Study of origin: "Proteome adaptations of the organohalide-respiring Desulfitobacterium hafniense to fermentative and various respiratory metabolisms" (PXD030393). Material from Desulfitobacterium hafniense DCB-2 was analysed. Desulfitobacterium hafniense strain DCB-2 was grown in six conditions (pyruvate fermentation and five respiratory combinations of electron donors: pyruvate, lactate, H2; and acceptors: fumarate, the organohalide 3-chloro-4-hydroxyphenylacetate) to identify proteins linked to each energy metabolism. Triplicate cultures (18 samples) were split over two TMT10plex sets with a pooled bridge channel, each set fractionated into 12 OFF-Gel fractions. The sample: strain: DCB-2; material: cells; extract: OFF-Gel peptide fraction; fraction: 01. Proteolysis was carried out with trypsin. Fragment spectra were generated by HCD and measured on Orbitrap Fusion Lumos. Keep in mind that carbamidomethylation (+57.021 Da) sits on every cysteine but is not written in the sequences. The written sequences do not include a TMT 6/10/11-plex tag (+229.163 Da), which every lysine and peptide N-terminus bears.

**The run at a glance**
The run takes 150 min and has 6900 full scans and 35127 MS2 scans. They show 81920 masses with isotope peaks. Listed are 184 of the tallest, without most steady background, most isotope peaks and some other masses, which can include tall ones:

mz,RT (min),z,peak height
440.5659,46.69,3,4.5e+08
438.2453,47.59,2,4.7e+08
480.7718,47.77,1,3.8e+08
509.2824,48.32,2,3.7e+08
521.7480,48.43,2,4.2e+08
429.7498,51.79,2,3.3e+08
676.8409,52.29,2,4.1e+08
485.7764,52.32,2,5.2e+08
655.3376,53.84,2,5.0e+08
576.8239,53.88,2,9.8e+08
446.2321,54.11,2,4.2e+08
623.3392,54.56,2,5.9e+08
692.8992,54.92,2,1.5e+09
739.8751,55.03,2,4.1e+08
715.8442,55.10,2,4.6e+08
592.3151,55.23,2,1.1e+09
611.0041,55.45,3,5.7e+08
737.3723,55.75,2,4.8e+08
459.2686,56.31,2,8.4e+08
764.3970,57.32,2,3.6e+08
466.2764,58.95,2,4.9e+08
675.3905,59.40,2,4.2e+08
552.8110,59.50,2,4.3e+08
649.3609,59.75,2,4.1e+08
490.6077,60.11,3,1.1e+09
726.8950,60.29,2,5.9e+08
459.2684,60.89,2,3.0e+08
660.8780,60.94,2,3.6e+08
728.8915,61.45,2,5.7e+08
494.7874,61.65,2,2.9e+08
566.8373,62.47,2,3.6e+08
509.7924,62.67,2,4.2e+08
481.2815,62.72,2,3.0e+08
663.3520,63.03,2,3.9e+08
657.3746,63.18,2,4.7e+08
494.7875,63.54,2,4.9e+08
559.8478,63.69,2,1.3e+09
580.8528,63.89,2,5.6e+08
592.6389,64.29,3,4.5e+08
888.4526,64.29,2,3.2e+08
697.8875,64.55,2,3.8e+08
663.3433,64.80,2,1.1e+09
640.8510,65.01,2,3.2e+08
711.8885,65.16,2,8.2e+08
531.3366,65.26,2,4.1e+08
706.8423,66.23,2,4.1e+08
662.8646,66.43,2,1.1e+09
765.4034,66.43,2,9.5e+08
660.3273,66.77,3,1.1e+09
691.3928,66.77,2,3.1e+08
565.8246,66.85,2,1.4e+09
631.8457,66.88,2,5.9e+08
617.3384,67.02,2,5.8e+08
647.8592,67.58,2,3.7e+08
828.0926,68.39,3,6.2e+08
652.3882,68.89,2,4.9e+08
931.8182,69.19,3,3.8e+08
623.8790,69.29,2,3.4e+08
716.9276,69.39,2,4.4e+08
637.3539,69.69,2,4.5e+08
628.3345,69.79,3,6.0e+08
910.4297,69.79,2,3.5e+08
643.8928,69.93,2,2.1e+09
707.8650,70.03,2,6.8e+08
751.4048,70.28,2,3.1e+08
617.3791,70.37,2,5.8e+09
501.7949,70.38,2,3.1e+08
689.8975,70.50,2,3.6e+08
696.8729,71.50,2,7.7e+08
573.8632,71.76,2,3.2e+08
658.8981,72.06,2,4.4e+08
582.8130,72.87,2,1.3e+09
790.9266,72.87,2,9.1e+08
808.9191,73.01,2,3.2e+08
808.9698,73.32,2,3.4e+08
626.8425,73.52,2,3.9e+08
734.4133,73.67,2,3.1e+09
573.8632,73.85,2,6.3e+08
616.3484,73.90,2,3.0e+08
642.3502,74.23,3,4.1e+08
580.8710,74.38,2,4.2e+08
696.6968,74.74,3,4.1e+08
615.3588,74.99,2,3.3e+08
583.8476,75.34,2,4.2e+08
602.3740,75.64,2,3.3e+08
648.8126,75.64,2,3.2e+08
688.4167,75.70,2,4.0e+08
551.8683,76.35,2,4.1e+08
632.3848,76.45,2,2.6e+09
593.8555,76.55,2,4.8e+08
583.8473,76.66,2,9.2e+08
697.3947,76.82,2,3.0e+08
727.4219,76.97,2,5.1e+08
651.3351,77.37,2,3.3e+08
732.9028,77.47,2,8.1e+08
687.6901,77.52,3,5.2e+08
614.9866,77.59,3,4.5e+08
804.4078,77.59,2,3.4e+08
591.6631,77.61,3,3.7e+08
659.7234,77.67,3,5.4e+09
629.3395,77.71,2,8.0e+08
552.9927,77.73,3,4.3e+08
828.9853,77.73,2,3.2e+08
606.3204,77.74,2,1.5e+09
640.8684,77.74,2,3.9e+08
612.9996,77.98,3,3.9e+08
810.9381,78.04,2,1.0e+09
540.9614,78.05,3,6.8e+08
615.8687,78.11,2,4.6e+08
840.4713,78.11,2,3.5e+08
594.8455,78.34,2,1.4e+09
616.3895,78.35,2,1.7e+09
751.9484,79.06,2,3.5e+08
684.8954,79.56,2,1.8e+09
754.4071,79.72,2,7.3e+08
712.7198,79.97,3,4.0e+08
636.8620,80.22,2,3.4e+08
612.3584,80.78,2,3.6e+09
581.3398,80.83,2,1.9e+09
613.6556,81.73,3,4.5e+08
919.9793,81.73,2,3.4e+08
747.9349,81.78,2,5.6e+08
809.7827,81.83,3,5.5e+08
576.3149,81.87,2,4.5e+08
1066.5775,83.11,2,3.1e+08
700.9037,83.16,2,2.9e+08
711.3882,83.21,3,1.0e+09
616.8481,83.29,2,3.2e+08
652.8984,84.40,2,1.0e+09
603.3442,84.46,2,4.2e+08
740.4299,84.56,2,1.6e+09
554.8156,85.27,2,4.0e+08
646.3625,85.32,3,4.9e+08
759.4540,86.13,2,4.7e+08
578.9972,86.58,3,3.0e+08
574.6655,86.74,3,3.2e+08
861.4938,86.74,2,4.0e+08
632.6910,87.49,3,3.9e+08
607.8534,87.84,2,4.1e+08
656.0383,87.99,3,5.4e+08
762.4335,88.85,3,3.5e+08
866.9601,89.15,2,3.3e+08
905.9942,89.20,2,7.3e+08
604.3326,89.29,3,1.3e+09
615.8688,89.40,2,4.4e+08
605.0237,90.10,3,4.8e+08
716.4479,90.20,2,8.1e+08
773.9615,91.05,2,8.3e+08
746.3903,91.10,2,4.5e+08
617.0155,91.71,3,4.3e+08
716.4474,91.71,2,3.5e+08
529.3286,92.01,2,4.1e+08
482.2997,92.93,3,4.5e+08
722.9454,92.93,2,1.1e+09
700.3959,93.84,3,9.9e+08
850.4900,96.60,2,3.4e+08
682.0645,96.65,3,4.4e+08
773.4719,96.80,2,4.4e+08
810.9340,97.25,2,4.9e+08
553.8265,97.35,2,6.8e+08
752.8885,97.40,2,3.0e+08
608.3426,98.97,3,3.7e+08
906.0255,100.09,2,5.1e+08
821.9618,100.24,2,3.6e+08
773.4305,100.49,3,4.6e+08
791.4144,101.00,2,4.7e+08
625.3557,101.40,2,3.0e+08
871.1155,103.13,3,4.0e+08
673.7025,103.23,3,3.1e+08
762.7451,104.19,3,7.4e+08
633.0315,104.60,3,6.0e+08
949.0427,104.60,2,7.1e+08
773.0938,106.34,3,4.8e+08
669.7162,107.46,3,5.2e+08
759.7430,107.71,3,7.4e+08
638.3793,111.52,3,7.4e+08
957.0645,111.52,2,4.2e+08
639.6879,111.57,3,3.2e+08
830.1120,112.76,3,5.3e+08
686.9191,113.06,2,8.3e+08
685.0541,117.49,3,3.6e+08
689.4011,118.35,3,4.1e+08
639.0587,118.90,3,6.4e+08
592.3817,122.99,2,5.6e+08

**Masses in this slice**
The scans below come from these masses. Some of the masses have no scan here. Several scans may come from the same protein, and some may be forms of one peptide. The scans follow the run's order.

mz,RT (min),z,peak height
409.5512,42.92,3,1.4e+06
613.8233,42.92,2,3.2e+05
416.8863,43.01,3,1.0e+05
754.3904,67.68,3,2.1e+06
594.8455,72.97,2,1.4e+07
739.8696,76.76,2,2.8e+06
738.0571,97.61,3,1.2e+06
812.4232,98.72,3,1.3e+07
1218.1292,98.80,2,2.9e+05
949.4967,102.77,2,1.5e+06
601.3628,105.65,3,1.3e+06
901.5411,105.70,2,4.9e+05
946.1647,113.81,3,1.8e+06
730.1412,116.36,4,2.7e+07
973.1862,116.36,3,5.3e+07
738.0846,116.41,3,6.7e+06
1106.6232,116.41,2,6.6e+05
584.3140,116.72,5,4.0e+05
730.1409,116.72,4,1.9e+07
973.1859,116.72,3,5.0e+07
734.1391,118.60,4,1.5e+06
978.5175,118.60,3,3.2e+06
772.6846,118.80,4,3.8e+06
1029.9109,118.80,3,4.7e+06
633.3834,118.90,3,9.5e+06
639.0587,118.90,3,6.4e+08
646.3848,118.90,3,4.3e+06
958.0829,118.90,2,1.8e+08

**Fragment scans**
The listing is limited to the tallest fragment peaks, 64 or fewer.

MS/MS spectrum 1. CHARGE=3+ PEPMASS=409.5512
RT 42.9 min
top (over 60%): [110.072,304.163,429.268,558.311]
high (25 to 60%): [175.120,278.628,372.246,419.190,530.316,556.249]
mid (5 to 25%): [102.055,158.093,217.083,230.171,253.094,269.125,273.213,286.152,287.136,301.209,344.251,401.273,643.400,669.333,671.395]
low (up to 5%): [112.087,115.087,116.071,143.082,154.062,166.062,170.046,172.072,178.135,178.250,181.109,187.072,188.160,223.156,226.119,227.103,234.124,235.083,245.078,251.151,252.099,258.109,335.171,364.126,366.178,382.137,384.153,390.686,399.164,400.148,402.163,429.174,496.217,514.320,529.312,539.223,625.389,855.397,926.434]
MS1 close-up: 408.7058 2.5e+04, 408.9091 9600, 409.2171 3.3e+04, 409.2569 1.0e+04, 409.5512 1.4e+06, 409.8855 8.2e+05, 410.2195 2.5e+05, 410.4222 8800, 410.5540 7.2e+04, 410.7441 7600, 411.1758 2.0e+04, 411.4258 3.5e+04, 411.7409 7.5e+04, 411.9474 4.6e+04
Peak labels: y2 at 304.16; b4 at 558.31; immonium H at 110.07; b3 at 429.27; a4 at 530.32; y3 at 419.19; y4(2+) at 278.63; y1 at 175.12; b2 at 372.25; y4 at 556.25; b1 at 301.21; HD internal at 253.09; tag ion at 230.17; immonium E at 102.06; a1 at 273.21; b5 at 671.40; a5 at 643.40; y1-NH3 at 158.09; y2-NH3 at 287.14; y5 at 669.33; a2 at 344.25; y2-H2O at 286.15; DE-CO internal at 217.08; a3 at 401.27; LH internal at 251.15; HDE-H2O internal at 364.13; DE internal at 245.08; y3-NH3 at 402.16; y7 at 855.40; y4-NH3 at 539.22; y8 at 926.43; LH-CO internal at 223.16; GE internal at 187.07; HDE internal at 382.14; y5(2+) at 335.17; immonium R-NH3 at 112.09; LHD internal at 366.18; AGE internal at 258.11; y6-H2O(2+) at 390.69
Likeliest peptide: AAGELHDER, probability 0.99
Protein: Peptidase U62 modulator of DNA gyrase (Dhaf_4088, B8FT81)

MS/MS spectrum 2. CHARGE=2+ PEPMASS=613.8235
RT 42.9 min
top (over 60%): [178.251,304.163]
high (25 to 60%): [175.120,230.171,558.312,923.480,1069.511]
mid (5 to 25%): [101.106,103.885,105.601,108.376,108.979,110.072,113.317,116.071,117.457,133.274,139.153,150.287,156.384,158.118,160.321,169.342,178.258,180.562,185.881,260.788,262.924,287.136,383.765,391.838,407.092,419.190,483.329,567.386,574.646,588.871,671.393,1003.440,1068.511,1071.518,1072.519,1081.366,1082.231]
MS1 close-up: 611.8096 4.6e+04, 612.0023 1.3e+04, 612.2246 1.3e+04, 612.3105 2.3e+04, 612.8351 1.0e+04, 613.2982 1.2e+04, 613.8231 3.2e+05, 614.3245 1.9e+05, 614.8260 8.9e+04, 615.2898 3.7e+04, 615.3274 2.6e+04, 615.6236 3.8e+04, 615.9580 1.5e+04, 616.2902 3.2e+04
The same neutral mass as scan 1, at another charge and at about the same time. Recurring here: that scan's b4, b5, y1, y2 and y3.
Peak labels: y2 at 304.16; y1 at 175.12; b4 at 558.31; b7 at 923.48; tag ion at 230.17; b5 at 671.39; immonium H at 110.07; y3 at 419.19; y2-NH3 at 287.14
Likeliest peptide: AAGELHDER, probability 0.98
Protein: Peptidase U62 modulator of DNA gyrase (Dhaf_4088, B8FT81)

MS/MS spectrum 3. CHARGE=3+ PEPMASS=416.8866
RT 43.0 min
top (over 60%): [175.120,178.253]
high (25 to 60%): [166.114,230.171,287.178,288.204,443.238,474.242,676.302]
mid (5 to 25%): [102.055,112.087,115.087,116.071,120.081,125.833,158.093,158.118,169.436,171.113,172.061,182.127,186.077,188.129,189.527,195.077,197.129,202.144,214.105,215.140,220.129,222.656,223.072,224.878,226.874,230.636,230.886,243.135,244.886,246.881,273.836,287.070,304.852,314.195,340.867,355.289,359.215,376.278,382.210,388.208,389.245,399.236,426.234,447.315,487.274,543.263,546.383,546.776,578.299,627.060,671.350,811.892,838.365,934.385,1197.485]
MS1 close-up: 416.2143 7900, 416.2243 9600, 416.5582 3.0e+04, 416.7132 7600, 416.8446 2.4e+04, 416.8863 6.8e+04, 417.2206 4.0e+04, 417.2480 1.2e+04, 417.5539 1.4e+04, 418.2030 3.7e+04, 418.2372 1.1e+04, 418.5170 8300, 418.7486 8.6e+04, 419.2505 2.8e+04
Peak labels: y1 at 175.12; y4(2+) at 287.18; b4 at 676.30; tag ion at 230.17; b2 at 474.24; y2(2+) at 166.11; y3-NH3 at 443.24; y1-NH3 at 158.09; y2-NH3 at 314.20; immonium R-NH3 at 112.09; immonium E at 102.06; LER internal at 399.24; y6(2+) at 388.21; b1 at 359.22; y5-NH3 at 671.35; b3-H2O at 543.26; y3(2+) at 230.64
Likeliest peptide: EDSDLERR, probability 0.95
Protein: Peptidase U62 modulator of DNA gyrase (Dhaf_4088, B8FT81)

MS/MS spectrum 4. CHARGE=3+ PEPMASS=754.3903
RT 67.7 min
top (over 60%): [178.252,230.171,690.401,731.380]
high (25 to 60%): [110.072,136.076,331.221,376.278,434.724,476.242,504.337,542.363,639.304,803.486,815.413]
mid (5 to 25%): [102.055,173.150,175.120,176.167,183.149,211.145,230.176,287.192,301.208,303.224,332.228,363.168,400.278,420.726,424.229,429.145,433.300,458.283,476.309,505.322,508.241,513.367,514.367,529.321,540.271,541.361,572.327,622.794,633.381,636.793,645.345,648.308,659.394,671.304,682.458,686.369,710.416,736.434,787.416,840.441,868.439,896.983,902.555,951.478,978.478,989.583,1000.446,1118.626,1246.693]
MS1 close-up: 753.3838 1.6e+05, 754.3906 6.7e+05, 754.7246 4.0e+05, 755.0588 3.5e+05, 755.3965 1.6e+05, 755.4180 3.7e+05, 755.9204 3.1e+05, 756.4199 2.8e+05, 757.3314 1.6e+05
Peak labels: b5 at 731.38; tag ion at 230.17; y5 at 690.40; y6 at 803.49; immonium H at 110.07; b6(2+) at 434.72; y1 at 376.28; y3 at 504.34; b6 at 868.44; y2 at 433.30; b3 at 529.32; b7(2+) at 508.24; b9(2+) at 636.79; y4 at 633.38; y7 at 902.56; a6 at 840.44; b10-H2O(2+) at 671.30; y8 at 989.58; b7-CH4SO at 951.48; b1 at 301.21; immonium E at 102.06; y9 at 1118.63; y10 at 1246.69; b2 at 400.28
Likeliest peptide: AVESDHM[+15.9949]QESVLGEAGK, probability 0.99
Protein: Peptidase U62 modulator of DNA gyrase (Dhaf_4088, B8FT81)

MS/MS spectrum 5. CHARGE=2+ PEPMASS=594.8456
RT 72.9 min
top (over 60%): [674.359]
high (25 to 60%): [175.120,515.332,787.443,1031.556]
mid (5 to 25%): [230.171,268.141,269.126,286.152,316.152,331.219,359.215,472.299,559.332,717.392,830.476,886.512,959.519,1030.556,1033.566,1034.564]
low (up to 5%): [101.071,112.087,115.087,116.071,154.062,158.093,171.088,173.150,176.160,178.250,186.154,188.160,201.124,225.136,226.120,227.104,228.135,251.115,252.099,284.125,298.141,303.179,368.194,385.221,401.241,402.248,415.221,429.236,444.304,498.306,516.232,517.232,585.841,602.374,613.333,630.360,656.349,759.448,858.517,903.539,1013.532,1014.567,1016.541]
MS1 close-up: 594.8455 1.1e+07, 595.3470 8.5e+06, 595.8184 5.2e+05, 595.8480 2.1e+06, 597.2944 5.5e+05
Peak labels: b4 at 674.36; y4 at 515.33; b5 at 787.44; y1 at 175.12; b1 at 359.22; tag ion at 230.17; y7 at 830.48; b6 at 886.51; y2-NH3 at 286.15; a1 at 331.22; b2 at 472.30; ISD internal at 316.15; y6 at 717.39; b3 at 559.33; y1-NH3 at 158.09; y3 at 402.25; y2 at 303.18; a5 at 759.45; VQ internal at 228.14; a2 at 444.30; y3-NH3 at 385.22; b4-H2O at 656.35; y5 at 630.36; immonium Q at 101.07; b7 at 1014.57; ISD-H2O internal at 298.14; a6 at 858.52; parent-H2O(2+) at 585.84; IS internal at 201.12; y4-NH3 at 498.31; ISDI internal at 429.24; SDIV internal at 415.22; immonium R-NH3 at 112.09; y5-NH3 at 613.33
Likeliest peptide: EISDIVQR, probability 0.99
Protein: Peptidase U62 modulator of DNA gyrase (Dhaf_4088, B8FT81)

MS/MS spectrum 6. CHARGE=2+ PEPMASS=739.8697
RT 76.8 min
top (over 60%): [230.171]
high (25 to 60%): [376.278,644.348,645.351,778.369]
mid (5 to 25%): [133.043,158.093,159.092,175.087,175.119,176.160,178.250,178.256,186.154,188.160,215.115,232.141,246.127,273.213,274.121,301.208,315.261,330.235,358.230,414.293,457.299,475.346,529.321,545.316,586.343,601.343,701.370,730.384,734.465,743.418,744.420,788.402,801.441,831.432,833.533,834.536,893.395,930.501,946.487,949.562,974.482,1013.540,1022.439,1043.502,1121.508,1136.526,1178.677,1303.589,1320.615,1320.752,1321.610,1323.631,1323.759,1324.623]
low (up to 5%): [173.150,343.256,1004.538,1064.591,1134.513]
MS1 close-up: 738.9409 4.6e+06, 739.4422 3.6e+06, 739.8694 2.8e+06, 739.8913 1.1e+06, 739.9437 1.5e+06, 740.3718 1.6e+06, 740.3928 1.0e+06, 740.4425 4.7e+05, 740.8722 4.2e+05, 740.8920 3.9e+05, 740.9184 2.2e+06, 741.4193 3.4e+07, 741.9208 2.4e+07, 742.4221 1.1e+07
Peak labels: tag ion at 230.17; y6 at 778.37; b4 at 701.37; y1 at 175.12; b1 at 358.23; b5 at 788.40; immonium W at 159.09; y9 at 1121.51; a1 at 330.24; y1-NH3 at 158.09; b2 at 457.30; a6 at 946.49; y8 at 1022.44; b6 at 974.48; y7 at 893.40; b3 at 586.34; y2-NH3 at 215.12; immonium C(cam) at 133.04; y2 at 232.14; b7 at 1134.51
Likeliest peptide: QVEDSWCIGR, probability 0.99
Protein: Peptidase U62 modulator of DNA gyrase (Dhaf_4088, B8FT81)

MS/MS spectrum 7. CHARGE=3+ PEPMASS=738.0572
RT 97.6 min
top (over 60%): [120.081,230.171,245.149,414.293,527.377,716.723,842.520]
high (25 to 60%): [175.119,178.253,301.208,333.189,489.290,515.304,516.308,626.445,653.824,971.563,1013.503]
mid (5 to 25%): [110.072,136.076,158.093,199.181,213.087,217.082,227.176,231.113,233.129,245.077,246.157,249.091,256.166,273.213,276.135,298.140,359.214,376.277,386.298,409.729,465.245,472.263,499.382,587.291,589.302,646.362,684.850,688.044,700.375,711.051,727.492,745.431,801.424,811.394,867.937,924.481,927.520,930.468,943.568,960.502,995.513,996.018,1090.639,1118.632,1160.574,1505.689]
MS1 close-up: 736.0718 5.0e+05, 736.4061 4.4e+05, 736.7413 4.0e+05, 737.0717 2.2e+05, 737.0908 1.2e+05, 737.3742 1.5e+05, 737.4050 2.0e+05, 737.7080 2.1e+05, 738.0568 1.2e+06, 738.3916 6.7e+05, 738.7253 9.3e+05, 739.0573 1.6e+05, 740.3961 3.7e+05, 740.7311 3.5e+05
Peak labels: b3 at 527.38; b2 at 414.29; tag ion at 230.17; parent-CH4SO(3+) at 716.72; immonium F at 120.08; y4(2+) at 245.15; b6 at 842.52; b4 at 626.45; b1 at 301.21; y1 at 175.12; b7 at 971.56; y3 at 333.19; y4 at 489.29; y7-NH3 at 801.42; a1 at 273.21; y5-NH3 at 587.29; y4-NH3 at 472.26; y6-NH3 at 700.38; b5 at 727.49; TD internal at 217.08; y7(2+) at 409.73; y8-NH3 at 930.47; a3 at 499.38; a2 at 386.30; a8 at 1090.64; LI-CO internal at 199.18; y2 at 246.16; y8-H2O(2+) at 465.25; y1-NH3 at 158.09; a7 at 943.57; b8 at 1118.63; DE internal at 245.08; LI internal at 227.18
Likeliest peptide: ALIVTDEFM[+15.9949]ETIDRSAR, probability 0.99
Protein: Large ribosomal subunit protein uL4 (rplD, B8G1W7)

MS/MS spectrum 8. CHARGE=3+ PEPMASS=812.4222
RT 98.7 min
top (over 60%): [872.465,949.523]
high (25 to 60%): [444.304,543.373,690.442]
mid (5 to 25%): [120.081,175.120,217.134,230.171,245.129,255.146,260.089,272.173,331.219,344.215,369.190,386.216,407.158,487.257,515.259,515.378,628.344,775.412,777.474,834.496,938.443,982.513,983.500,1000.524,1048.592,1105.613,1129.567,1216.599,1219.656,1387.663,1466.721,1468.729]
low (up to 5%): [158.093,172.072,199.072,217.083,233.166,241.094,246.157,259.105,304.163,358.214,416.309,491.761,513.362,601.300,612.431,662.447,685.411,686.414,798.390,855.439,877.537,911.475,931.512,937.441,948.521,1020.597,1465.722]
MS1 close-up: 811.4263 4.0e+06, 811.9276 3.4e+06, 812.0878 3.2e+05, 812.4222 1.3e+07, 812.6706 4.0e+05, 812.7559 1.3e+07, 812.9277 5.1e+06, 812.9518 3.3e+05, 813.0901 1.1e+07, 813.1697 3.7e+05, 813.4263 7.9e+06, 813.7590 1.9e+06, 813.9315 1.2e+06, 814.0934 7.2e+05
Peak labels: b7 at 949.52; y7 at 872.47; b3 at 543.37; b4 at 690.44; b2 at 444.30; y2 at 272.17; y6 at 775.41; y5 at 628.34; y4 at 515.26; y3 at 386.22; b8 at 1048.59; PF internal at 245.13; y8 at 1000.52; b9 at 1105.61; y2-NH3 at 255.15; PF-CO internal at 217.13; tag ion at 230.17; b1 at 331.22; y1 at 175.12; immonium F at 120.08; y8-NH3 at 983.50; b5 at 777.47; y9 at 1129.57; y3-NH3 at 369.19; y8-H2O at 982.51; SGD internal at 260.09; y10 at 1216.60; y12 at 1387.66; b6 at 834.50; a3 at 515.38; y13-H2O at 1468.73; b10 at 1219.66; PFIE internal at 487.26; FSGD internal at 407.16; SE internal at 217.08; a2 at 416.31; y8-H2O(2+) at 491.76; GNS-H2O internal at 241.09; a4 at 662.45; PFI internal at 358.21; a8 at 1020.60; SE-H2O internal at 199.07; GNS internal at 259.11; PFIEN internal at 601.30; y7-NH3 at 855.44; GN internal at 172.07; y1-NH3 at 158.09; b7-H2O at 931.51
Likeliest peptide: TLVFSGDVGNSEQPFIENPR, probability 0.99
Protein: Beta-lactamase domain protein (Dhaf_2788, B8FX93)

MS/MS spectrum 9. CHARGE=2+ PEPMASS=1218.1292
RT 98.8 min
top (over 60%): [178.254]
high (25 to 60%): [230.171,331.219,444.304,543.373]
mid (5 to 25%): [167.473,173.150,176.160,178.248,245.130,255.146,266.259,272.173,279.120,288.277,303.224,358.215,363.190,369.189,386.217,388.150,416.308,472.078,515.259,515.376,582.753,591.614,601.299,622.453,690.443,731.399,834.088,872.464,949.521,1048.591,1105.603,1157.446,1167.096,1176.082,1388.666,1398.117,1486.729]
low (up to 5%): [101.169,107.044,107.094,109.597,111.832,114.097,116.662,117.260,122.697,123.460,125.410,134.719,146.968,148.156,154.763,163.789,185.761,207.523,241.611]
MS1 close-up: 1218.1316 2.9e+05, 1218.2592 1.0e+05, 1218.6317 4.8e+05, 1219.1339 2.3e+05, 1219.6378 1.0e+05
The same neutral mass as scan 8, at another charge and at about the same time. Shared peaks include scan 8's b4, b7, b8, b9, y2, y3, y4 and y7.
Peak labels: b2 at 444.30; tag ion at 230.17; b1 at 331.22; b3 at 543.37; y2-NH3 at 255.15; b7 at 949.52; y3-NH3 at 369.19; y2 at 272.17; y13 at 1486.73; a2 at 416.31; PF internal at 245.13; a1 at 303.22; y3 at 386.22; b8 at 1048.59; y7 at 872.46; b4 at 690.44; a3 at 515.38; y4 at 515.26; PFI internal at 358.22; b9 at 1105.60; PFIEN internal at 601.30; GNSE internal at 388.15
Likeliest peptide: TLVFSGDVGNSEQPFIENPR, probability 0.99
Protein: Beta-lactamase domain protein (Dhaf_2788, B8FX93)

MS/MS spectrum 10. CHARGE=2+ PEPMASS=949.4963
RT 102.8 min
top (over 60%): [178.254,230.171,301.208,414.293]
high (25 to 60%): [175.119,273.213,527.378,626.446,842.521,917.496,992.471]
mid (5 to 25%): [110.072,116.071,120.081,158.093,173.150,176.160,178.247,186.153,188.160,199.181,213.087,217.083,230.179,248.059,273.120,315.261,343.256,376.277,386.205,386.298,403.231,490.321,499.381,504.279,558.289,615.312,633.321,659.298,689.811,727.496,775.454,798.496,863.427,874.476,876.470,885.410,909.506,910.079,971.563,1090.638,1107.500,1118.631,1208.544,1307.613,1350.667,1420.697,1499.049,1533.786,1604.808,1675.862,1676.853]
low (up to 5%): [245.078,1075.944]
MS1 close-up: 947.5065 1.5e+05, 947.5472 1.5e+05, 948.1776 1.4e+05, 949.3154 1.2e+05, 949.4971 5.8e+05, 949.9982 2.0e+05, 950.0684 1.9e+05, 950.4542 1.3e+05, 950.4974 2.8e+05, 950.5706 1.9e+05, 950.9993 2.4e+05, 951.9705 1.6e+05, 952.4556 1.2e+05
Against scan 7, this peptide measures about 314.17 Da lighter. Shared peaks include that scan's b2, b3, b4, b5, b6, b7, b8 and y1.
Peak labels: tag ion at 230.17; b2 at 414.29; b1 at 301.21; y1 at 175.12; b3 at 527.38; b6 at 842.52; y8-CH4SO at 992.47; parent-CH4SO(2+) at 917.50; a1 at 273.21; b4 at 626.45; y11-CH4SO at 1307.61; b7 at 971.56; a2 at 386.30; y4 at 504.28; immonium F at 120.08; y12-CH4SO at 1420.70; y10-CH4SO at 1208.54; y13-CH4SO at 1533.79; a3 at 499.38; y5-H2O at 615.31; y7-CH4SO at 863.43; b5 at 727.50; b8 at 1118.63; a8 at 1090.64; y2-NH3 at 273.12; y3-NH3 at 386.21; y3 at 403.23; y9-CH4SO at 1107.50; TD internal at 217.08; y5 at 633.32; y1-NH3 at 158.09; DE internal at 245.08
Likeliest peptide: ALIVTDEFM[+15.9949]ETIDR, probability 0.99
Protein: Large ribosomal subunit protein uL4 (rplD, B8G1W7)

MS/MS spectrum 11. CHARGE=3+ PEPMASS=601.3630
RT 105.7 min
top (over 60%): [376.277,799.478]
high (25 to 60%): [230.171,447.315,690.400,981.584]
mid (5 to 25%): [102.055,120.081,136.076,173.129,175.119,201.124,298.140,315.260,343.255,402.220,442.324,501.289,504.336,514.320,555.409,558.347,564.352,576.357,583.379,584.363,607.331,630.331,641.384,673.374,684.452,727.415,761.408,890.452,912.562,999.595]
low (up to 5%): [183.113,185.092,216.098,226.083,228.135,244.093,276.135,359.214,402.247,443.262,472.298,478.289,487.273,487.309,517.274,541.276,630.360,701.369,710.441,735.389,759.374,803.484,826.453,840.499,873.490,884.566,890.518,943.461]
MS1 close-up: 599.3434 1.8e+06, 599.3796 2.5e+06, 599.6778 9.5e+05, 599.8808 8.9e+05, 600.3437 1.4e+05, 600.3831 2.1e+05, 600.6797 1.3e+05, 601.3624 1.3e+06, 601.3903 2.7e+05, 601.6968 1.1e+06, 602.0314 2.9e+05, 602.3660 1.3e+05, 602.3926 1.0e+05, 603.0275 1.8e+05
Peak labels: y1 at 376.28; b5 at 799.48; tag ion at 230.17; y2 at 447.32; b7-H2O at 981.58; y4 at 690.40; b3 at 555.41; b2 at 442.32; b4 at 684.45; y3 at 576.36; b7 at 999.60; b1 at 343.26; b6 at 912.56; y4-NH3 at 673.37; LS internal at 201.12; immonium E at 102.06; LS-CO internal at 173.13; a1 at 315.26; y3-H2O at 558.35; y5 at 803.48; NE internal at 244.09; y5(2+) at 402.25; LS-H2O internal at 183.11; NE-H2O internal at 226.08; y6-NH3 at 873.49; LN internal at 228.14; NE-CO internal at 216.10; y6 at 890.52; a6 at 884.57
Likeliest peptide: IVLEDLSLNEAK, probability 0.99
Protein: Large ribosomal subunit protein uL4 (rplD, B8G1W7)

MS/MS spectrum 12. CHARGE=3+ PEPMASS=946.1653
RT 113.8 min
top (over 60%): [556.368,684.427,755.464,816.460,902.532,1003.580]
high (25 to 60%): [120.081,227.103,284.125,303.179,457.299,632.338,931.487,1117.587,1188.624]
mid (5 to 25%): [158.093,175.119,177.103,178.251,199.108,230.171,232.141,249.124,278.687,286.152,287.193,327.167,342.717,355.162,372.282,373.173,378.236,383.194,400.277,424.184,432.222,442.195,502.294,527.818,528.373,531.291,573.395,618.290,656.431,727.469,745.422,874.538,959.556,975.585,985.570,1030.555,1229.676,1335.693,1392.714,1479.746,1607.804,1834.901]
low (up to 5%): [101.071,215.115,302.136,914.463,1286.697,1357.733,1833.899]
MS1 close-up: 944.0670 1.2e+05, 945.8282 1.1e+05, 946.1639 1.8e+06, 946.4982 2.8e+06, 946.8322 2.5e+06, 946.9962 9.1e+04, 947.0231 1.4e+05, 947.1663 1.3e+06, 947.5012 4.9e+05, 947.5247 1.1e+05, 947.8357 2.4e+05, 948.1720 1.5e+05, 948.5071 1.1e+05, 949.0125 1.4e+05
Peak labels: b8 at 1003.58; b6 at 755.46; b5 at 684.43; b7 at 902.53; y8 at 816.46; b4 at 556.37; y11 at 1117.59; PEG internal at 284.13; immonium F at 120.08; y9 at 931.49; y12 at 1188.62; b3 at 457.30; y3 at 303.18; PE internal at 227.10; y6 at 632.34; y10 at 1030.56; y4 at 432.22; a7 at 874.54; y14 at 1392.71; TP internal at 199.11; a8 at 975.59; PEGA internal at 355.16; y15 at 1479.75; y7 at 745.42; a4 at 528.37; a6 at 727.47; b8-H2O at 985.57; y1 at 175.12; b2 at 400.28; tag ion at 230.17; y13 at 1335.69; a5 at 656.43; y5 at 531.29; a2 at 372.28; PEGAS internal at 442.20; y2 at 232.14; b1 at 287.19; FT internal at 249.12; b10 at 1229.68; y1-NH3 at 158.09; y19+i at 1834.90; y17 at 1607.80; ASVD internal at 373.17; y3-NH3 at 286.15; b11 at 1286.70; y19 at 1833.90; SVD internal at 302.14; immonium Q at 101.07; b12 at 1357.73; y2-NH3 at 215.12; y9-NH3 at 914.46
Likeliest peptide: GIGVQAFTPEGASGFASVDALTVEAGR, probability 0.99
Protein: Peptidase U62 modulator of DNA gyrase (Dhaf_4088, B8FT81)

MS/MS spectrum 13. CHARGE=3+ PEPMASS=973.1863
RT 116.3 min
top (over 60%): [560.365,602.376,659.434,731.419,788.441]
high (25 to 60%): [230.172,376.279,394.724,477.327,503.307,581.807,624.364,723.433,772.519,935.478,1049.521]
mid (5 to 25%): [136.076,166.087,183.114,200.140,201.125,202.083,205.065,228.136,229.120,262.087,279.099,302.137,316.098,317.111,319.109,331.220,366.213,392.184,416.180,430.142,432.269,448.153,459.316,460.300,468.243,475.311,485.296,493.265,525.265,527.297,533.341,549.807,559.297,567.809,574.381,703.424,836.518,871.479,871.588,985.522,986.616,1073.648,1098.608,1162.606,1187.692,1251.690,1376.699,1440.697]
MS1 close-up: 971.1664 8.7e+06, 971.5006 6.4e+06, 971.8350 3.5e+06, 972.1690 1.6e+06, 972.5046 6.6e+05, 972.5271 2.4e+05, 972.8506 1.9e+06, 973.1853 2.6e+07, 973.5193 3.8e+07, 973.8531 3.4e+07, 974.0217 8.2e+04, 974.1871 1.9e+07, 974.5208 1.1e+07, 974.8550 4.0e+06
Peak labels: b4 at 602.38; b5 at 731.42; b6 at 788.44; y3-CH4SO at 560.37; y4-CH4SO at 659.43; b3 at 503.31; y2 at 477.33; b8 at 1049.52; y1 at 376.28; y5-CH4SO at 772.52; b7 at 935.48; tag ion at 230.17; y3 at 624.36; y4 at 723.43; b8-CH4SO at 985.52; NI-CO internal at 200.14; y5 at 836.52; GM[+15.9949]N internal at 319.11; IYD internal at 392.18; NS internal at 202.08; b9 at 1162.61; b2 at 432.27; y9-CH4SO at 1187.69; y6-CH4SO at 871.59; b7-CH4SO at 871.48; NSD internal at 317.11; NI internal at 228.14; YD internal at 279.10; b11-CH4SO at 1376.70; immonium Y at 136.08; a4 at 574.38; y8-CH4SO at 1073.65; b11 at 1440.70; y7-CH4SO at 986.62; NSDV internal at 416.18; M[+15.9949]N internal at 262.09; b9-CH4SO at 1098.61; b1 at 331.22; VE-CO internal at 201.13; VE internal at 229.12; a3 at 475.31; b3-H2O at 485.30; a5 at 703.42; GM[+15.9949] internal at 205.07; SDV internal at 302.14; y2-H2O at 459.32; EGM[+15.9949]N internal at 448.15; y9 at 1251.69; y2-NH3 at 460.30
Likeliest peptide: TTAVEGM[+15.9949]NIYDLLNSDVIVM[+15.9949]TK, probability 0.99
Protein: Large ribosomal subunit protein uL4 (rplD, B8G1W7)

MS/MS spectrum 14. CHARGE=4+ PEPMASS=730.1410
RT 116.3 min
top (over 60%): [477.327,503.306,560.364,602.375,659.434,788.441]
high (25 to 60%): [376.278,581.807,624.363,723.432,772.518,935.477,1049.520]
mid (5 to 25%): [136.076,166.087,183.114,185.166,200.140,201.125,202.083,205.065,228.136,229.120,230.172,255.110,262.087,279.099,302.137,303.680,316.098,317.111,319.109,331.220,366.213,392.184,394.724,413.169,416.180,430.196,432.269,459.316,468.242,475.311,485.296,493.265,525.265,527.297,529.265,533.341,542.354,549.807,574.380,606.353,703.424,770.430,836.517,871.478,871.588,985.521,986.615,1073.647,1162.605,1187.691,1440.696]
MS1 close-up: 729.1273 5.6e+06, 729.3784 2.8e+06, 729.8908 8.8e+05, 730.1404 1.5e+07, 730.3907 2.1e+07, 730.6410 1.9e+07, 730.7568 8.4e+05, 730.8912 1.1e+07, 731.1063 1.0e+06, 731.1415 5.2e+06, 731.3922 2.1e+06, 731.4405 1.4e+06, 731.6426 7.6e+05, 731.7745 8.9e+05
The same neutral mass as scan 13, at another charge and at about the same time. Shared peaks include that scan's b8, b9, b11, y1, y2, y3, y4 and y5.
Peak labels: b4 at 602.38; b6 at 788.44; y2 at 477.33; b3 at 503.31; y3-CH4SO at 560.36; y4-CH4SO at 659.43; y3 at 624.36; y1 at 376.28; y4 at 723.43; b8 at 1049.52; y5-CH4SO at 772.52; b7 at 935.48; IYD internal at 392.18; YD internal at 279.10; y5 at 836.52; tag ion at 230.17; NS internal at 202.08; b8-CH4SO at 985.52; NSD internal at 317.11; NI internal at 228.14; b2 at 432.27; NI-CO internal at 200.14; immonium Y at 136.08; GM[+15.9949]N internal at 319.11; a4 at 574.38; VE internal at 229.12; NSDV internal at 416.18; VE-CO internal at 201.13; b7-CH4SO at 871.48; M[+15.9949]N internal at 262.09; y2-H2O at 459.32; a3 at 475.31; b9 at 1162.61; LNSD internal at 430.20; y6-CH4SO at 871.59; y8-CH4SO at 1073.65; b6-H2O at 770.43; b1 at 331.22; GM[+15.9949] internal at 205.07; y9-CH4SO at 1187.69; SDV internal at 302.14; b3-H2O at 485.30; y3-H2O at 606.35; y3-H2O(2+) at 303.68; y7-CH4SO at 986.62; b11 at 1440.70
Likeliest peptide: TTAVEGM[+15.9949]NIYDLLNSDVIVM[+15.9949]TK, probability 0.99
Protein: Large ribosomal subunit protein uL4 (rplD, B8G1W7)

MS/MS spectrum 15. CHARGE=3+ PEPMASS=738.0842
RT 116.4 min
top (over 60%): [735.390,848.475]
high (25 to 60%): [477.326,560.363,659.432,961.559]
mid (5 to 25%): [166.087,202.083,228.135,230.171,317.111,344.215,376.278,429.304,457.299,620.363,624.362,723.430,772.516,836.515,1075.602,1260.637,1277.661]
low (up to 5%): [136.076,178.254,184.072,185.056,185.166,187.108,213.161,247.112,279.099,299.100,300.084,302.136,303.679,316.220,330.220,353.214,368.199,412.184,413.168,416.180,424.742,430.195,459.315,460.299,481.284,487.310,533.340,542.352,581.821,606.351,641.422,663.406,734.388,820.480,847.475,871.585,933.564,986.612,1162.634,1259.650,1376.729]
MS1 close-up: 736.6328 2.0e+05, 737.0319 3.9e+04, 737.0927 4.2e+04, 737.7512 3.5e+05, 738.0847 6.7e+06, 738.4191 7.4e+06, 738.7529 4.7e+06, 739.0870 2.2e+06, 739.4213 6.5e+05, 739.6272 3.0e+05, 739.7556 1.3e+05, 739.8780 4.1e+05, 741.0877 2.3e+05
Compared with scan 14, this peptide measures about 705.30 Da lighter. The peaks in common include that scan's y1, y2, y3, y4 and y5. Shifted by that mass: that scan's b8 to 344.22 (b1 here), b9 to 457.30 (b2 here), b11 to 735.39 (b4 here).
Peak labels: b4 at 735.39; b5 at 848.48; y4-CH4SO at 659.43; b6 at 961.56; y2 at 477.33; y3-CH4SO at 560.36; b9 at 1277.66; y1 at 376.28; b2 at 457.30; y3 at 624.36; y5-CH4SO at 772.52; y4 at 723.43; tag ion at 230.17; b3 at 620.36; b1 at 344.22; NS internal at 202.08; NSD internal at 317.11; y5 at 836.52; a2 at 429.30; b7 at 1075.60; b9-NH3 at 1260.64; LN internal at 228.14; VI-CO internal at 185.17; NSD-H2O internal at 299.10; a5 at 820.48; y2-H2O at 459.32; NS-H2O internal at 184.07; b10 at 1376.73; y6-CH4SO at 871.59; y3-H2O(2+) at 303.68; a6 at 933.56; VI internal at 213.16; immonium Y at 136.08; YD internal at 279.10; LNSD internal at 430.20; y3-H2O at 606.35; b8 at 1162.63; a1 at 316.22; VM[+15.9949] internal at 247.11; b9-H2O at 1259.65; SDV internal at 302.14; NSDV internal at 416.18; y7-CH4SO at 986.61; y2-NH3 at 460.30; y4-H2O(2+) at 353.21
Likeliest peptide: NIYDLLNSDVIVM[+15.9949]TK, probability 0.99
Protein: Large ribosomal subunit protein uL4 (rplD, B8G1W7)

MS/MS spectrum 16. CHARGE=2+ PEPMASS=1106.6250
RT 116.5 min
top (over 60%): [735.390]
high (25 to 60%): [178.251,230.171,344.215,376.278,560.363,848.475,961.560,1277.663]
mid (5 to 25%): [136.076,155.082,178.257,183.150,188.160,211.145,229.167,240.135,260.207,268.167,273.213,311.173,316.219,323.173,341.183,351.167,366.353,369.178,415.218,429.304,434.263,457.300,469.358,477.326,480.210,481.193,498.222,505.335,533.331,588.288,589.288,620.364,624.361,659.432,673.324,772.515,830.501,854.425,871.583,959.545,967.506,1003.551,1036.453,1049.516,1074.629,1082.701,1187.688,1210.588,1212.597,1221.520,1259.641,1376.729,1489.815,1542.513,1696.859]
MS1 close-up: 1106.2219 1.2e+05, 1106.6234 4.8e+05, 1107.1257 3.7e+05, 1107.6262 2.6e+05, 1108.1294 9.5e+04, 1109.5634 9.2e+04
Same neutral mass as scan 15, at another charge and at about the same time. The peaks in common include that scan's b4, b5, b6, b9, b10, y1, y2 and y3.
Peak labels: b4 at 735.39; tag ion at 230.17; b1 at 344.22; b9 at 1277.66; y1 at 376.28; b5 at 848.48; b6 at 961.56; y3-CH4SO at 560.36; b2 at 457.30; a2 at 429.30; b10 at 1376.73; b3 at 620.36; y4-CH4SO at 659.43; y5-CH4SO at 772.52; a1 at 316.22; y6-CH4SO at 871.58; y2 at 477.33; parent-CH4SO(2+) at 1074.63; b11 at 1489.82; b9-H2O at 1259.64; y9-CH4SO at 1187.69; immonium Y at 136.08; y3 at 624.36; SDVI internal at 415.22
Likeliest peptide: NIYDLLNSDVIVM[+15.9949]TK, probability 0.99
Protein: Large ribosomal subunit protein uL4 (rplD, B8G1W7)

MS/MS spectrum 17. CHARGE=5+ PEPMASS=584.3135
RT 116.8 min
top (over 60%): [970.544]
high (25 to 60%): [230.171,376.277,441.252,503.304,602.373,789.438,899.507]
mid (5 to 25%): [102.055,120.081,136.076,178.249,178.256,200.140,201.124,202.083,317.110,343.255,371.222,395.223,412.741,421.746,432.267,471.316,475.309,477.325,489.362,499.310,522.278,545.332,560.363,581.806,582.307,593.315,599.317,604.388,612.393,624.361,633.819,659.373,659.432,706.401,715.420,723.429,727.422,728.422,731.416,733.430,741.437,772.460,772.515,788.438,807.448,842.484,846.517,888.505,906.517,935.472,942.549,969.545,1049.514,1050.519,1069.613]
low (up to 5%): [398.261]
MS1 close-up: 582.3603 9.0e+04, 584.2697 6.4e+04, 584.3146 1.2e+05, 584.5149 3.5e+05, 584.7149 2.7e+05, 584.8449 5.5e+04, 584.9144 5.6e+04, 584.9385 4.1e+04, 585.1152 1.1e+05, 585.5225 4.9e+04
The same neutral mass as scan 14, in a different charge state and at about the same time. The peaks in common include that scan's b4, b6, b7, b8, y1, y2, y3 and y4.
Peak labels: y1 at 376.28; b3 at 503.30; b4 at 602.37; tag ion at 230.17; y2 at 477.33; y3 at 624.36; b5 at 731.42; y4-NH3 at 706.40; y3-CH4SO at 560.36; immonium Y at 136.08; b6 at 788.44; y4 at 723.43; y4-CH4SO at 659.43; b2 at 432.27; NSD internal at 317.11; immonium E at 102.06; a3 at 475.31; b8+i at 1050.52; b8 at 1049.51; y5-CH4SO at 772.52; b7 at 935.47
Likeliest peptide: TTAVEGM[+15.9949]NIYDLLNSDVIVM[+15.9949]TK, probability 0.99
Protein: Large ribosomal subunit protein uL4 (rplD, B8G1W7)

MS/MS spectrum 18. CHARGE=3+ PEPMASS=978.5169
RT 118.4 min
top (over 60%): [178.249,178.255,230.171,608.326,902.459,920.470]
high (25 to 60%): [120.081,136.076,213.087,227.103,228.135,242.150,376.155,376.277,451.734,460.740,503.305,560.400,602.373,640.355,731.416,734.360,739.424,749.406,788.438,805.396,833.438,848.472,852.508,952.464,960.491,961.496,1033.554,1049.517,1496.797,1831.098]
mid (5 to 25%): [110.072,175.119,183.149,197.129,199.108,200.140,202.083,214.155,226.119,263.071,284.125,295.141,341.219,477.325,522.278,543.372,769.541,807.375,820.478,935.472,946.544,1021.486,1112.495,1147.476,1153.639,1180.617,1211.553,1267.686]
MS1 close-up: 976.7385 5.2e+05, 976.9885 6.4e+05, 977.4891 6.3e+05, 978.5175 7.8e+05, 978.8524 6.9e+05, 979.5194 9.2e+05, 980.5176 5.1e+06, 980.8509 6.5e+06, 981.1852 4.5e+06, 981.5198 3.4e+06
Compared with scan 13, the neutral mass is about 15.99 Da heavier. Recurring here: scan 13's b3, b4, b5, b6, b7, b8, y1 and y2. Shifted by that mass: scan 13's y3 to 640.36, y4 to 739.42, y5 to 852.51, y9 to 1267.69.
Peak labels: tag ion at 230.17; y1 at 376.28; immonium Y at 136.08; b6 at 788.44; b4 at 602.37; b8 at 1049.52; b5 at 731.42; y4 at 739.42; y3 at 640.36; y5 at 852.51; b3 at 503.31; y2 at 477.33; b7 at 935.47; LLN internal at 341.22; y9 at 1267.69; y8 at 1153.64
Likeliest peptide: TTAVEGM[+15.9949]NIYDLLNSDVIVM[+31.9898]TK, probability 0.90
Protein: Large ribosomal subunit protein uL4 (rplD, B8G1W7)

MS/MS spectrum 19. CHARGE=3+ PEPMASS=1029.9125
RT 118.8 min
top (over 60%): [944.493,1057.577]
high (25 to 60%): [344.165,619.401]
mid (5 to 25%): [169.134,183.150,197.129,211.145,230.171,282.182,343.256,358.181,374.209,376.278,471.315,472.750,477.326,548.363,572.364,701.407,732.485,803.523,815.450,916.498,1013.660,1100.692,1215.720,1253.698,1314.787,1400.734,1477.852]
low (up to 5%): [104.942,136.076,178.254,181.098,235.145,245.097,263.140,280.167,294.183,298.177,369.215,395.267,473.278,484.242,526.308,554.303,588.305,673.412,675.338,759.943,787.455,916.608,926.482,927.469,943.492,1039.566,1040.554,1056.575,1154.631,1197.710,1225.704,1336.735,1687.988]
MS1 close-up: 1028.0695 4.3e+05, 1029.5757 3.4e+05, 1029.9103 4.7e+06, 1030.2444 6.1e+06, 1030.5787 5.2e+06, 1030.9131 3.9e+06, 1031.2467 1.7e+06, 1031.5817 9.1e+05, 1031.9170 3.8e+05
Peak labels: b6 at 944.49; b7 at 1057.58; PVM[+15.9949] internal at 344.17; y4 at 619.40; a6 at 916.50; IP-CO internal at 183.15; y3 at 548.36; y8 at 1013.66; b5 at 815.45; IP internal at 211.15; PV internal at 197.13; y2 at 477.33; y5 at 732.49; y1 at 376.28; b4 at 701.41; tag ion at 230.17; y6 at 803.52; y9 at 1100.69; b9 at 1253.70; y10 at 1215.72; PIY internal at 374.21; PV-CO internal at 169.13; b2 at 471.32; PLA internal at 282.18; y11 at 1314.79; y12 at 1477.85; M[+15.9949]PI internal at 358.18; b10 at 1400.73; b1 at 343.26; b3 at 572.36; PVM[+15.9949]PI internal at 554.30; M[+15.9949]P internal at 245.10; b7-NH3 at 1040.55; b8 at 1154.63; YV-CO internal at 235.15; SPL-H2O internal at 280.17; b10-CH4SO at 1336.74; b7-H2O at 1039.57; immonium Y at 136.08; y7 at 916.61; PIYVD internal at 588.31; SPLA internal at 369.22; b6-NH3 at 927.47; PIYV internal at 473.28; a9 at 1225.70; y13-NH3(2+) at 787.46; b6-H2O at 926.48; y14 at 1687.99; YV internal at 263.14; PIYVDS internal at 675.34; SPL internal at 298.18; a4 at 673.41; y10-H2O at 1197.71; PLAI internal at 395.27
Likeliest peptide: LQTENEIPVM[+15.9949]PIYVDSPLAIAATK, probability 0.99
Protein: Beta-lactamase domain protein (Dhaf_2788, B8FX93)

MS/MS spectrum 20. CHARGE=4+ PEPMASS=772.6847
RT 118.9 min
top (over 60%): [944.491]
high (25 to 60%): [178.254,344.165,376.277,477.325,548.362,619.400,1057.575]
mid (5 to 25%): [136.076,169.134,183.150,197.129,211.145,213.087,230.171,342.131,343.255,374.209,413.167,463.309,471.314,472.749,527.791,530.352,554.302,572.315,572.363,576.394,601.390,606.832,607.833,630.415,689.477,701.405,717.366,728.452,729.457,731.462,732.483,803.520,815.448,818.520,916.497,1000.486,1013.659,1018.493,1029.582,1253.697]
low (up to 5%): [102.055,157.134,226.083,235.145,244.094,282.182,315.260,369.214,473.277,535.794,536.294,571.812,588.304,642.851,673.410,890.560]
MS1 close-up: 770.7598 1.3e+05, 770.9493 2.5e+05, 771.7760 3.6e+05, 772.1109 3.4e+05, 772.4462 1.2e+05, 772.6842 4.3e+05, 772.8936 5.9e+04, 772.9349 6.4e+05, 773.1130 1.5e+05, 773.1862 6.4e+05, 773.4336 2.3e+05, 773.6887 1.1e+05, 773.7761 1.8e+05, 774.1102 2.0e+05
The same neutral mass as scan 19, at another charge and at about the same time. Shared peaks include scan 19's b9, y1, y2, y3, y4, y5, y6 and y8.
Peak labels: b6 at 944.49; b7 at 1057.58; y4 at 619.40; y3 at 548.36; y1 at 376.28; y2 at 477.33; PVM[+15.9949] internal at 344.17; b5 at 815.45; a6 at 916.50; tag ion at 230.17; b4 at 701.41; IP-CO internal at 183.15; PV internal at 197.13; IP internal at 211.15; b2 at 471.31; y5 at 732.48; PV-CO internal at 169.13; PVM[+15.9949]PIY internal at 717.37; PIY internal at 374.21; immonium Y at 136.08; b9 at 1253.70; a7 at 1029.58; b3 at 572.36; b1 at 343.26; y4-H2O at 601.39; PVM[+15.9949]PI internal at 554.30; y3-H2O at 530.35; y6 at 803.52; y8 at 1013.66; PIYVD internal at 588.30; EN internal at 244.09; a1 at 315.26; immonium E at 102.06; PLA internal at 282.18; PIYV internal at 473.28; EN-H2O internal at 226.08; SPLA internal at 369.21; a4 at 673.41
Likeliest peptide: LQTENEIPVM[+15.9949]PIYVDSPLAIAATK, probability 0.99
Protein: Beta-lactamase domain protein (Dhaf_2788, B8FX93)

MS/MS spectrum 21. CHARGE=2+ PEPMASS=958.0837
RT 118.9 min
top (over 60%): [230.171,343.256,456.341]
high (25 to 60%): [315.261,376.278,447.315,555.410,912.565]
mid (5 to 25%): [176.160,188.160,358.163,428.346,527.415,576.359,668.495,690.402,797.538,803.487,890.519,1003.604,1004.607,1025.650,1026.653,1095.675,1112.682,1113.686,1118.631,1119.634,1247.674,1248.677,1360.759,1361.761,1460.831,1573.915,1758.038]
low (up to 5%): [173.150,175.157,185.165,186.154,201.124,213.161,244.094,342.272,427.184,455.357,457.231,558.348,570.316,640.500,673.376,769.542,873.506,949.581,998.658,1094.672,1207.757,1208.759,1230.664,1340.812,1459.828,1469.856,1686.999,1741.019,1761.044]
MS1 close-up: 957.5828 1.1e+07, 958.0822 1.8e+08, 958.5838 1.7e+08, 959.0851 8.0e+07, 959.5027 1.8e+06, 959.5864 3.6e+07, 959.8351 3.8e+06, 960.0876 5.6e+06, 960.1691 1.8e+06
Relative to scan 11, this peptide measures about 113.09 Da heavier. The peaks in common include scan 11's b1, y1, y2, y3, y4, y5 and y6. Moved by the same mass: that scan's b2 to 555.41 (b3 here), b3 to 668.50 (b4 here), b4 to 797.54 (b5 here), b5 to 912.57 (b6 here), b6 to 1025.65 (b7 here).
Peak labels: tag ion at 230.17; b1 at 343.26; b2 at 456.34; b3 at 555.41; b6 at 912.57; a1 at 315.26; y2 at 447.32; y1 at 376.28; b4 at 668.50; y4 at 690.40; y6 at 890.52; a2 at 428.35; y7+i at 1004.61; b5 at 797.54; y7 at 1003.60; y3 at 576.36; b7+i at 1026.65; y5 at 803.49; b8+i at 1113.69; y9+i at 1248.68; y8+i at 1119.63; b7 at 1025.65; b8 at 1112.68; a3 at 527.42; y8 at 1118.63; y9 at 1247.67; LED internal at 358.16; y10 at 1360.76; y3-H2O at 558.35; b8-H2O at 1094.67; IV internal at 213.16; y11 at 1459.83; IV-CO internal at 185.17; y4-NH3 at 673.38; a4 at 640.50; VLED internal at 457.23; LS internal at 201.12; NE internal at 244.09; b9-H2O at 1207.76; a5 at 769.54
Likeliest peptide: LIVLEDLSLNEAK, probability 0.99
Protein: Large ribosomal subunit protein uL4 (rplD, B8G1W7)

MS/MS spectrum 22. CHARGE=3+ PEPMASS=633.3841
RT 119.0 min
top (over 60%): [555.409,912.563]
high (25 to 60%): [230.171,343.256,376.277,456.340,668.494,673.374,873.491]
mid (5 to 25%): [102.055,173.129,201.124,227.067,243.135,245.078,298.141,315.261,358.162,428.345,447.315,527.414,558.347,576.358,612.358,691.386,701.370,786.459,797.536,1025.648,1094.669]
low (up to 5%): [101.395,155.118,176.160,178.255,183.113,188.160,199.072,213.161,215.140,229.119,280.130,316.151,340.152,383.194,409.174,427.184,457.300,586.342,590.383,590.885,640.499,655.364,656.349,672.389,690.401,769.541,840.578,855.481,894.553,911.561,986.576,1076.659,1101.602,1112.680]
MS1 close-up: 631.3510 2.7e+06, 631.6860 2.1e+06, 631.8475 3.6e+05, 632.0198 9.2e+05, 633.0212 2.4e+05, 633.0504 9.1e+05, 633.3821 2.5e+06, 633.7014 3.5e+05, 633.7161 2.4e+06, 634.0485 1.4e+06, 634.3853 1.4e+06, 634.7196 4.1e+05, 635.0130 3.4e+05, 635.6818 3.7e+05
Compared with scan 21, this peptide measures about 17.02 Da lighter. Recurring here: that scan's b4, b5, b6, b7, b8, y1, y2 and y3. Shifted by that mass: that scan's y4 to 673.37, y5 to 786.46, y6 to 873.49, y7 to 986.58, y8 to 1101.60.
Peak labels: b6 at 912.56; b3 at 555.41; b2 at 456.34; b4 at 668.49; y4 at 673.37; y1 at 376.28; tag ion at 230.17; b1 at 343.26; y6 at 873.49; b5 at 797.54; y5 at 786.46; y3-H2O at 558.35; b8-H2O at 1094.67; y2 at 447.32; LS internal at 201.12; LS-CO internal at 173.13; LED internal at 358.16; a1 at 315.26; y3 at 576.36; N[-17.0265]E internal at 227.07; a2 at 428.35; ED internal at 245.08; b7 at 1025.65; a3 at 527.41; immonium E at 102.06; SLN[-17.0265] internal at 298.14; LE internal at 243.14; y4-H2O at 655.36; b6-H2O at 894.55; b8 at 1112.68; y6-H2O at 855.48; LS-H2O internal at 183.11; LN[-17.0265]E internal at 340.15; y4-NH3 at 656.35; a5 at 769.54; DLS internal at 316.15; a4 at 640.50; N[-17.0265]E-CO internal at 199.07; y7 at 986.58; DL internal at 229.12; LE-CO internal at 215.14; SLN[-17.0265]E internal at 427.18; SLN[-17.0265]-H2O internal at 280.13; y8 at 1101.60; IV internal at 213.16
Likeliest peptide: LIVLEDLSLN[-17.0265]EAK, probability 0.75 / none of these, probability 0.25
Protein: Large ribosomal subunit protein uL4 (rplD, B8G1W7), if the peptide is right

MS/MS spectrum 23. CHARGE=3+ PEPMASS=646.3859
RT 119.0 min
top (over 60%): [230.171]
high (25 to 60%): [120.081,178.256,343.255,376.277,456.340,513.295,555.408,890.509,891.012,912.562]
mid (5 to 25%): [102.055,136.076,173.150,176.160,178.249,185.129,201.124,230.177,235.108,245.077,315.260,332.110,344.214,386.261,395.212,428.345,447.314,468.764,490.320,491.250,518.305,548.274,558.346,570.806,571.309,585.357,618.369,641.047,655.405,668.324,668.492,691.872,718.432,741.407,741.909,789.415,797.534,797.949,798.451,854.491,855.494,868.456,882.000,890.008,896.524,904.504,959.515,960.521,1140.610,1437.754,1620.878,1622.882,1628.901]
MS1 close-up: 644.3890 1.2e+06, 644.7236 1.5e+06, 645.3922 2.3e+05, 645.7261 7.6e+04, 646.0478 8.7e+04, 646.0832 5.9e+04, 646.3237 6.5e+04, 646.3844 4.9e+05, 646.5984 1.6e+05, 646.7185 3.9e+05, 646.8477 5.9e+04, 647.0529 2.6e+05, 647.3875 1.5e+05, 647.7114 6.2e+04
Peak labels: -
Likeliest peptide: unknown

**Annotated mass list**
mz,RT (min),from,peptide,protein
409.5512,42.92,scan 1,AAGELHDER,Peptidase U62 modulator of DNA gyrase (B8FT81)
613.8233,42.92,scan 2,AAGELHDER,Peptidase U62 modulator of DNA gyrase (B8FT81)
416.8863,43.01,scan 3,EDSDLERR,Peptidase U62 modulator of DNA gyrase (B8FT81)
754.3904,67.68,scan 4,AVESDHM[+15.9949]QESVLGEAGK,Peptidase U62 modulator of DNA gyrase (B8FT81)
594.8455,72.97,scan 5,EISDIVQR,Peptidase U62 modulator of DNA gyrase (B8FT81)
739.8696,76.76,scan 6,QVEDSWCIGR,Peptidase U62 modulator of DNA gyrase (B8FT81)
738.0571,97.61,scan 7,ALIVTDEFM[+15.9949]ETIDRSAR,rplD
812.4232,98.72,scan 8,TLVFSGDVGNSEQPFIENPR,Beta-lactamase domain protein (B8FX93)
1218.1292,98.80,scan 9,TLVFSGDVGNSEQPFIENPR,Beta-lactamase domain protein (B8FX93)
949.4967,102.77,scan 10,ALIVTDEFM[+15.9949]ETIDR,rplD
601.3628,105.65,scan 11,IVLEDLSLNEAK,rplD
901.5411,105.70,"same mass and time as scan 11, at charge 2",IVLEDLSLNEAK,rplD
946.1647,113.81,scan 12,GIGVQAFTPEGASGFASVDALTVEAGR,Peptidase U62 modulator of DNA gyrase (B8FT81)
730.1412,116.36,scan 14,TTAVEGM[+15.9949]NIYDLLNSDVIVM[+15.9949]TK,rplD
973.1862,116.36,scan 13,TTAVEGM[+15.9949]NIYDLLNSDVIVM[+15.9949]TK,rplD
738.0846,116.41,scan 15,NIYDLLNSDVIVM[+15.9949]TK,rplD
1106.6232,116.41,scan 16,NIYDLLNSDVIVM[+15.9949]TK,rplD
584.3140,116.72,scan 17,TTAVEGM[+15.9949]NIYDLLNSDVIVM[+15.9949]TK,rplD
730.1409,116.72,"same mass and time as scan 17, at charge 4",TTAVEGM[+15.9949]NIYDLLNSDVIVM[+15.9949]TK,rplD
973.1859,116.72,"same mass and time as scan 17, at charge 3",TTAVEGM[+15.9949]NIYDLLNSDVIVM[+15.9949]TK,rplD
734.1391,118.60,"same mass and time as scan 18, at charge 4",TTAVEGM[+15.9949]NIYDLLNSDVIVM[+31.9898]TK,rplD
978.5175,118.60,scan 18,TTAVEGM[+15.9949]NIYDLLNSDVIVM[+31.9898]TK,rplD
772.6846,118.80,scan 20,LQTENEIPVM[+15.9949]PIYVDSPLAIAATK,Beta-lactamase domain protein (B8FX93)
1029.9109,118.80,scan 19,LQTENEIPVM[+15.9949]PIYVDSPLAIAATK,Beta-lactamase domain protein (B8FX93)
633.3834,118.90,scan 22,LIVLEDLSLN[-17.0265]EAK (uncertain),"rplD, if the peptide is right"
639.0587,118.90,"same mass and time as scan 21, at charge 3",LIVLEDLSLNEAK,rplD
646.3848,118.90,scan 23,unlabelled,-
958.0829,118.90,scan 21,LIVLEDLSLNEAK,rplD

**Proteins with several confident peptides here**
- Scans 1, 2, 3, 4, 5, 6 and 12: 6 peptides of Peptidase U62 modulator of DNA gyrase (Dhaf_4088, B8FT81). These scans cover residues 5-12, 55-81, 157-166, 213-220, 262-278 and 390-398 of its 498 residues.
- Scans 7, 10, 11, 13, 14, 15, 16, 17, 18 and 21: 6 peptides of Large ribosomal subunit protein uL4 (rplD, B8G1W7). These scans cover residues 123-135, 152-168 and 175-196 of its 207 residues. Scan 22 may belong here too.
- Scans 8, 9, 19 and 20: 2 peptides of Beta-lactamase domain protein (Dhaf_2788, B8FX93). These scans cover residues 181-200 and 263-286 of its 570 residues.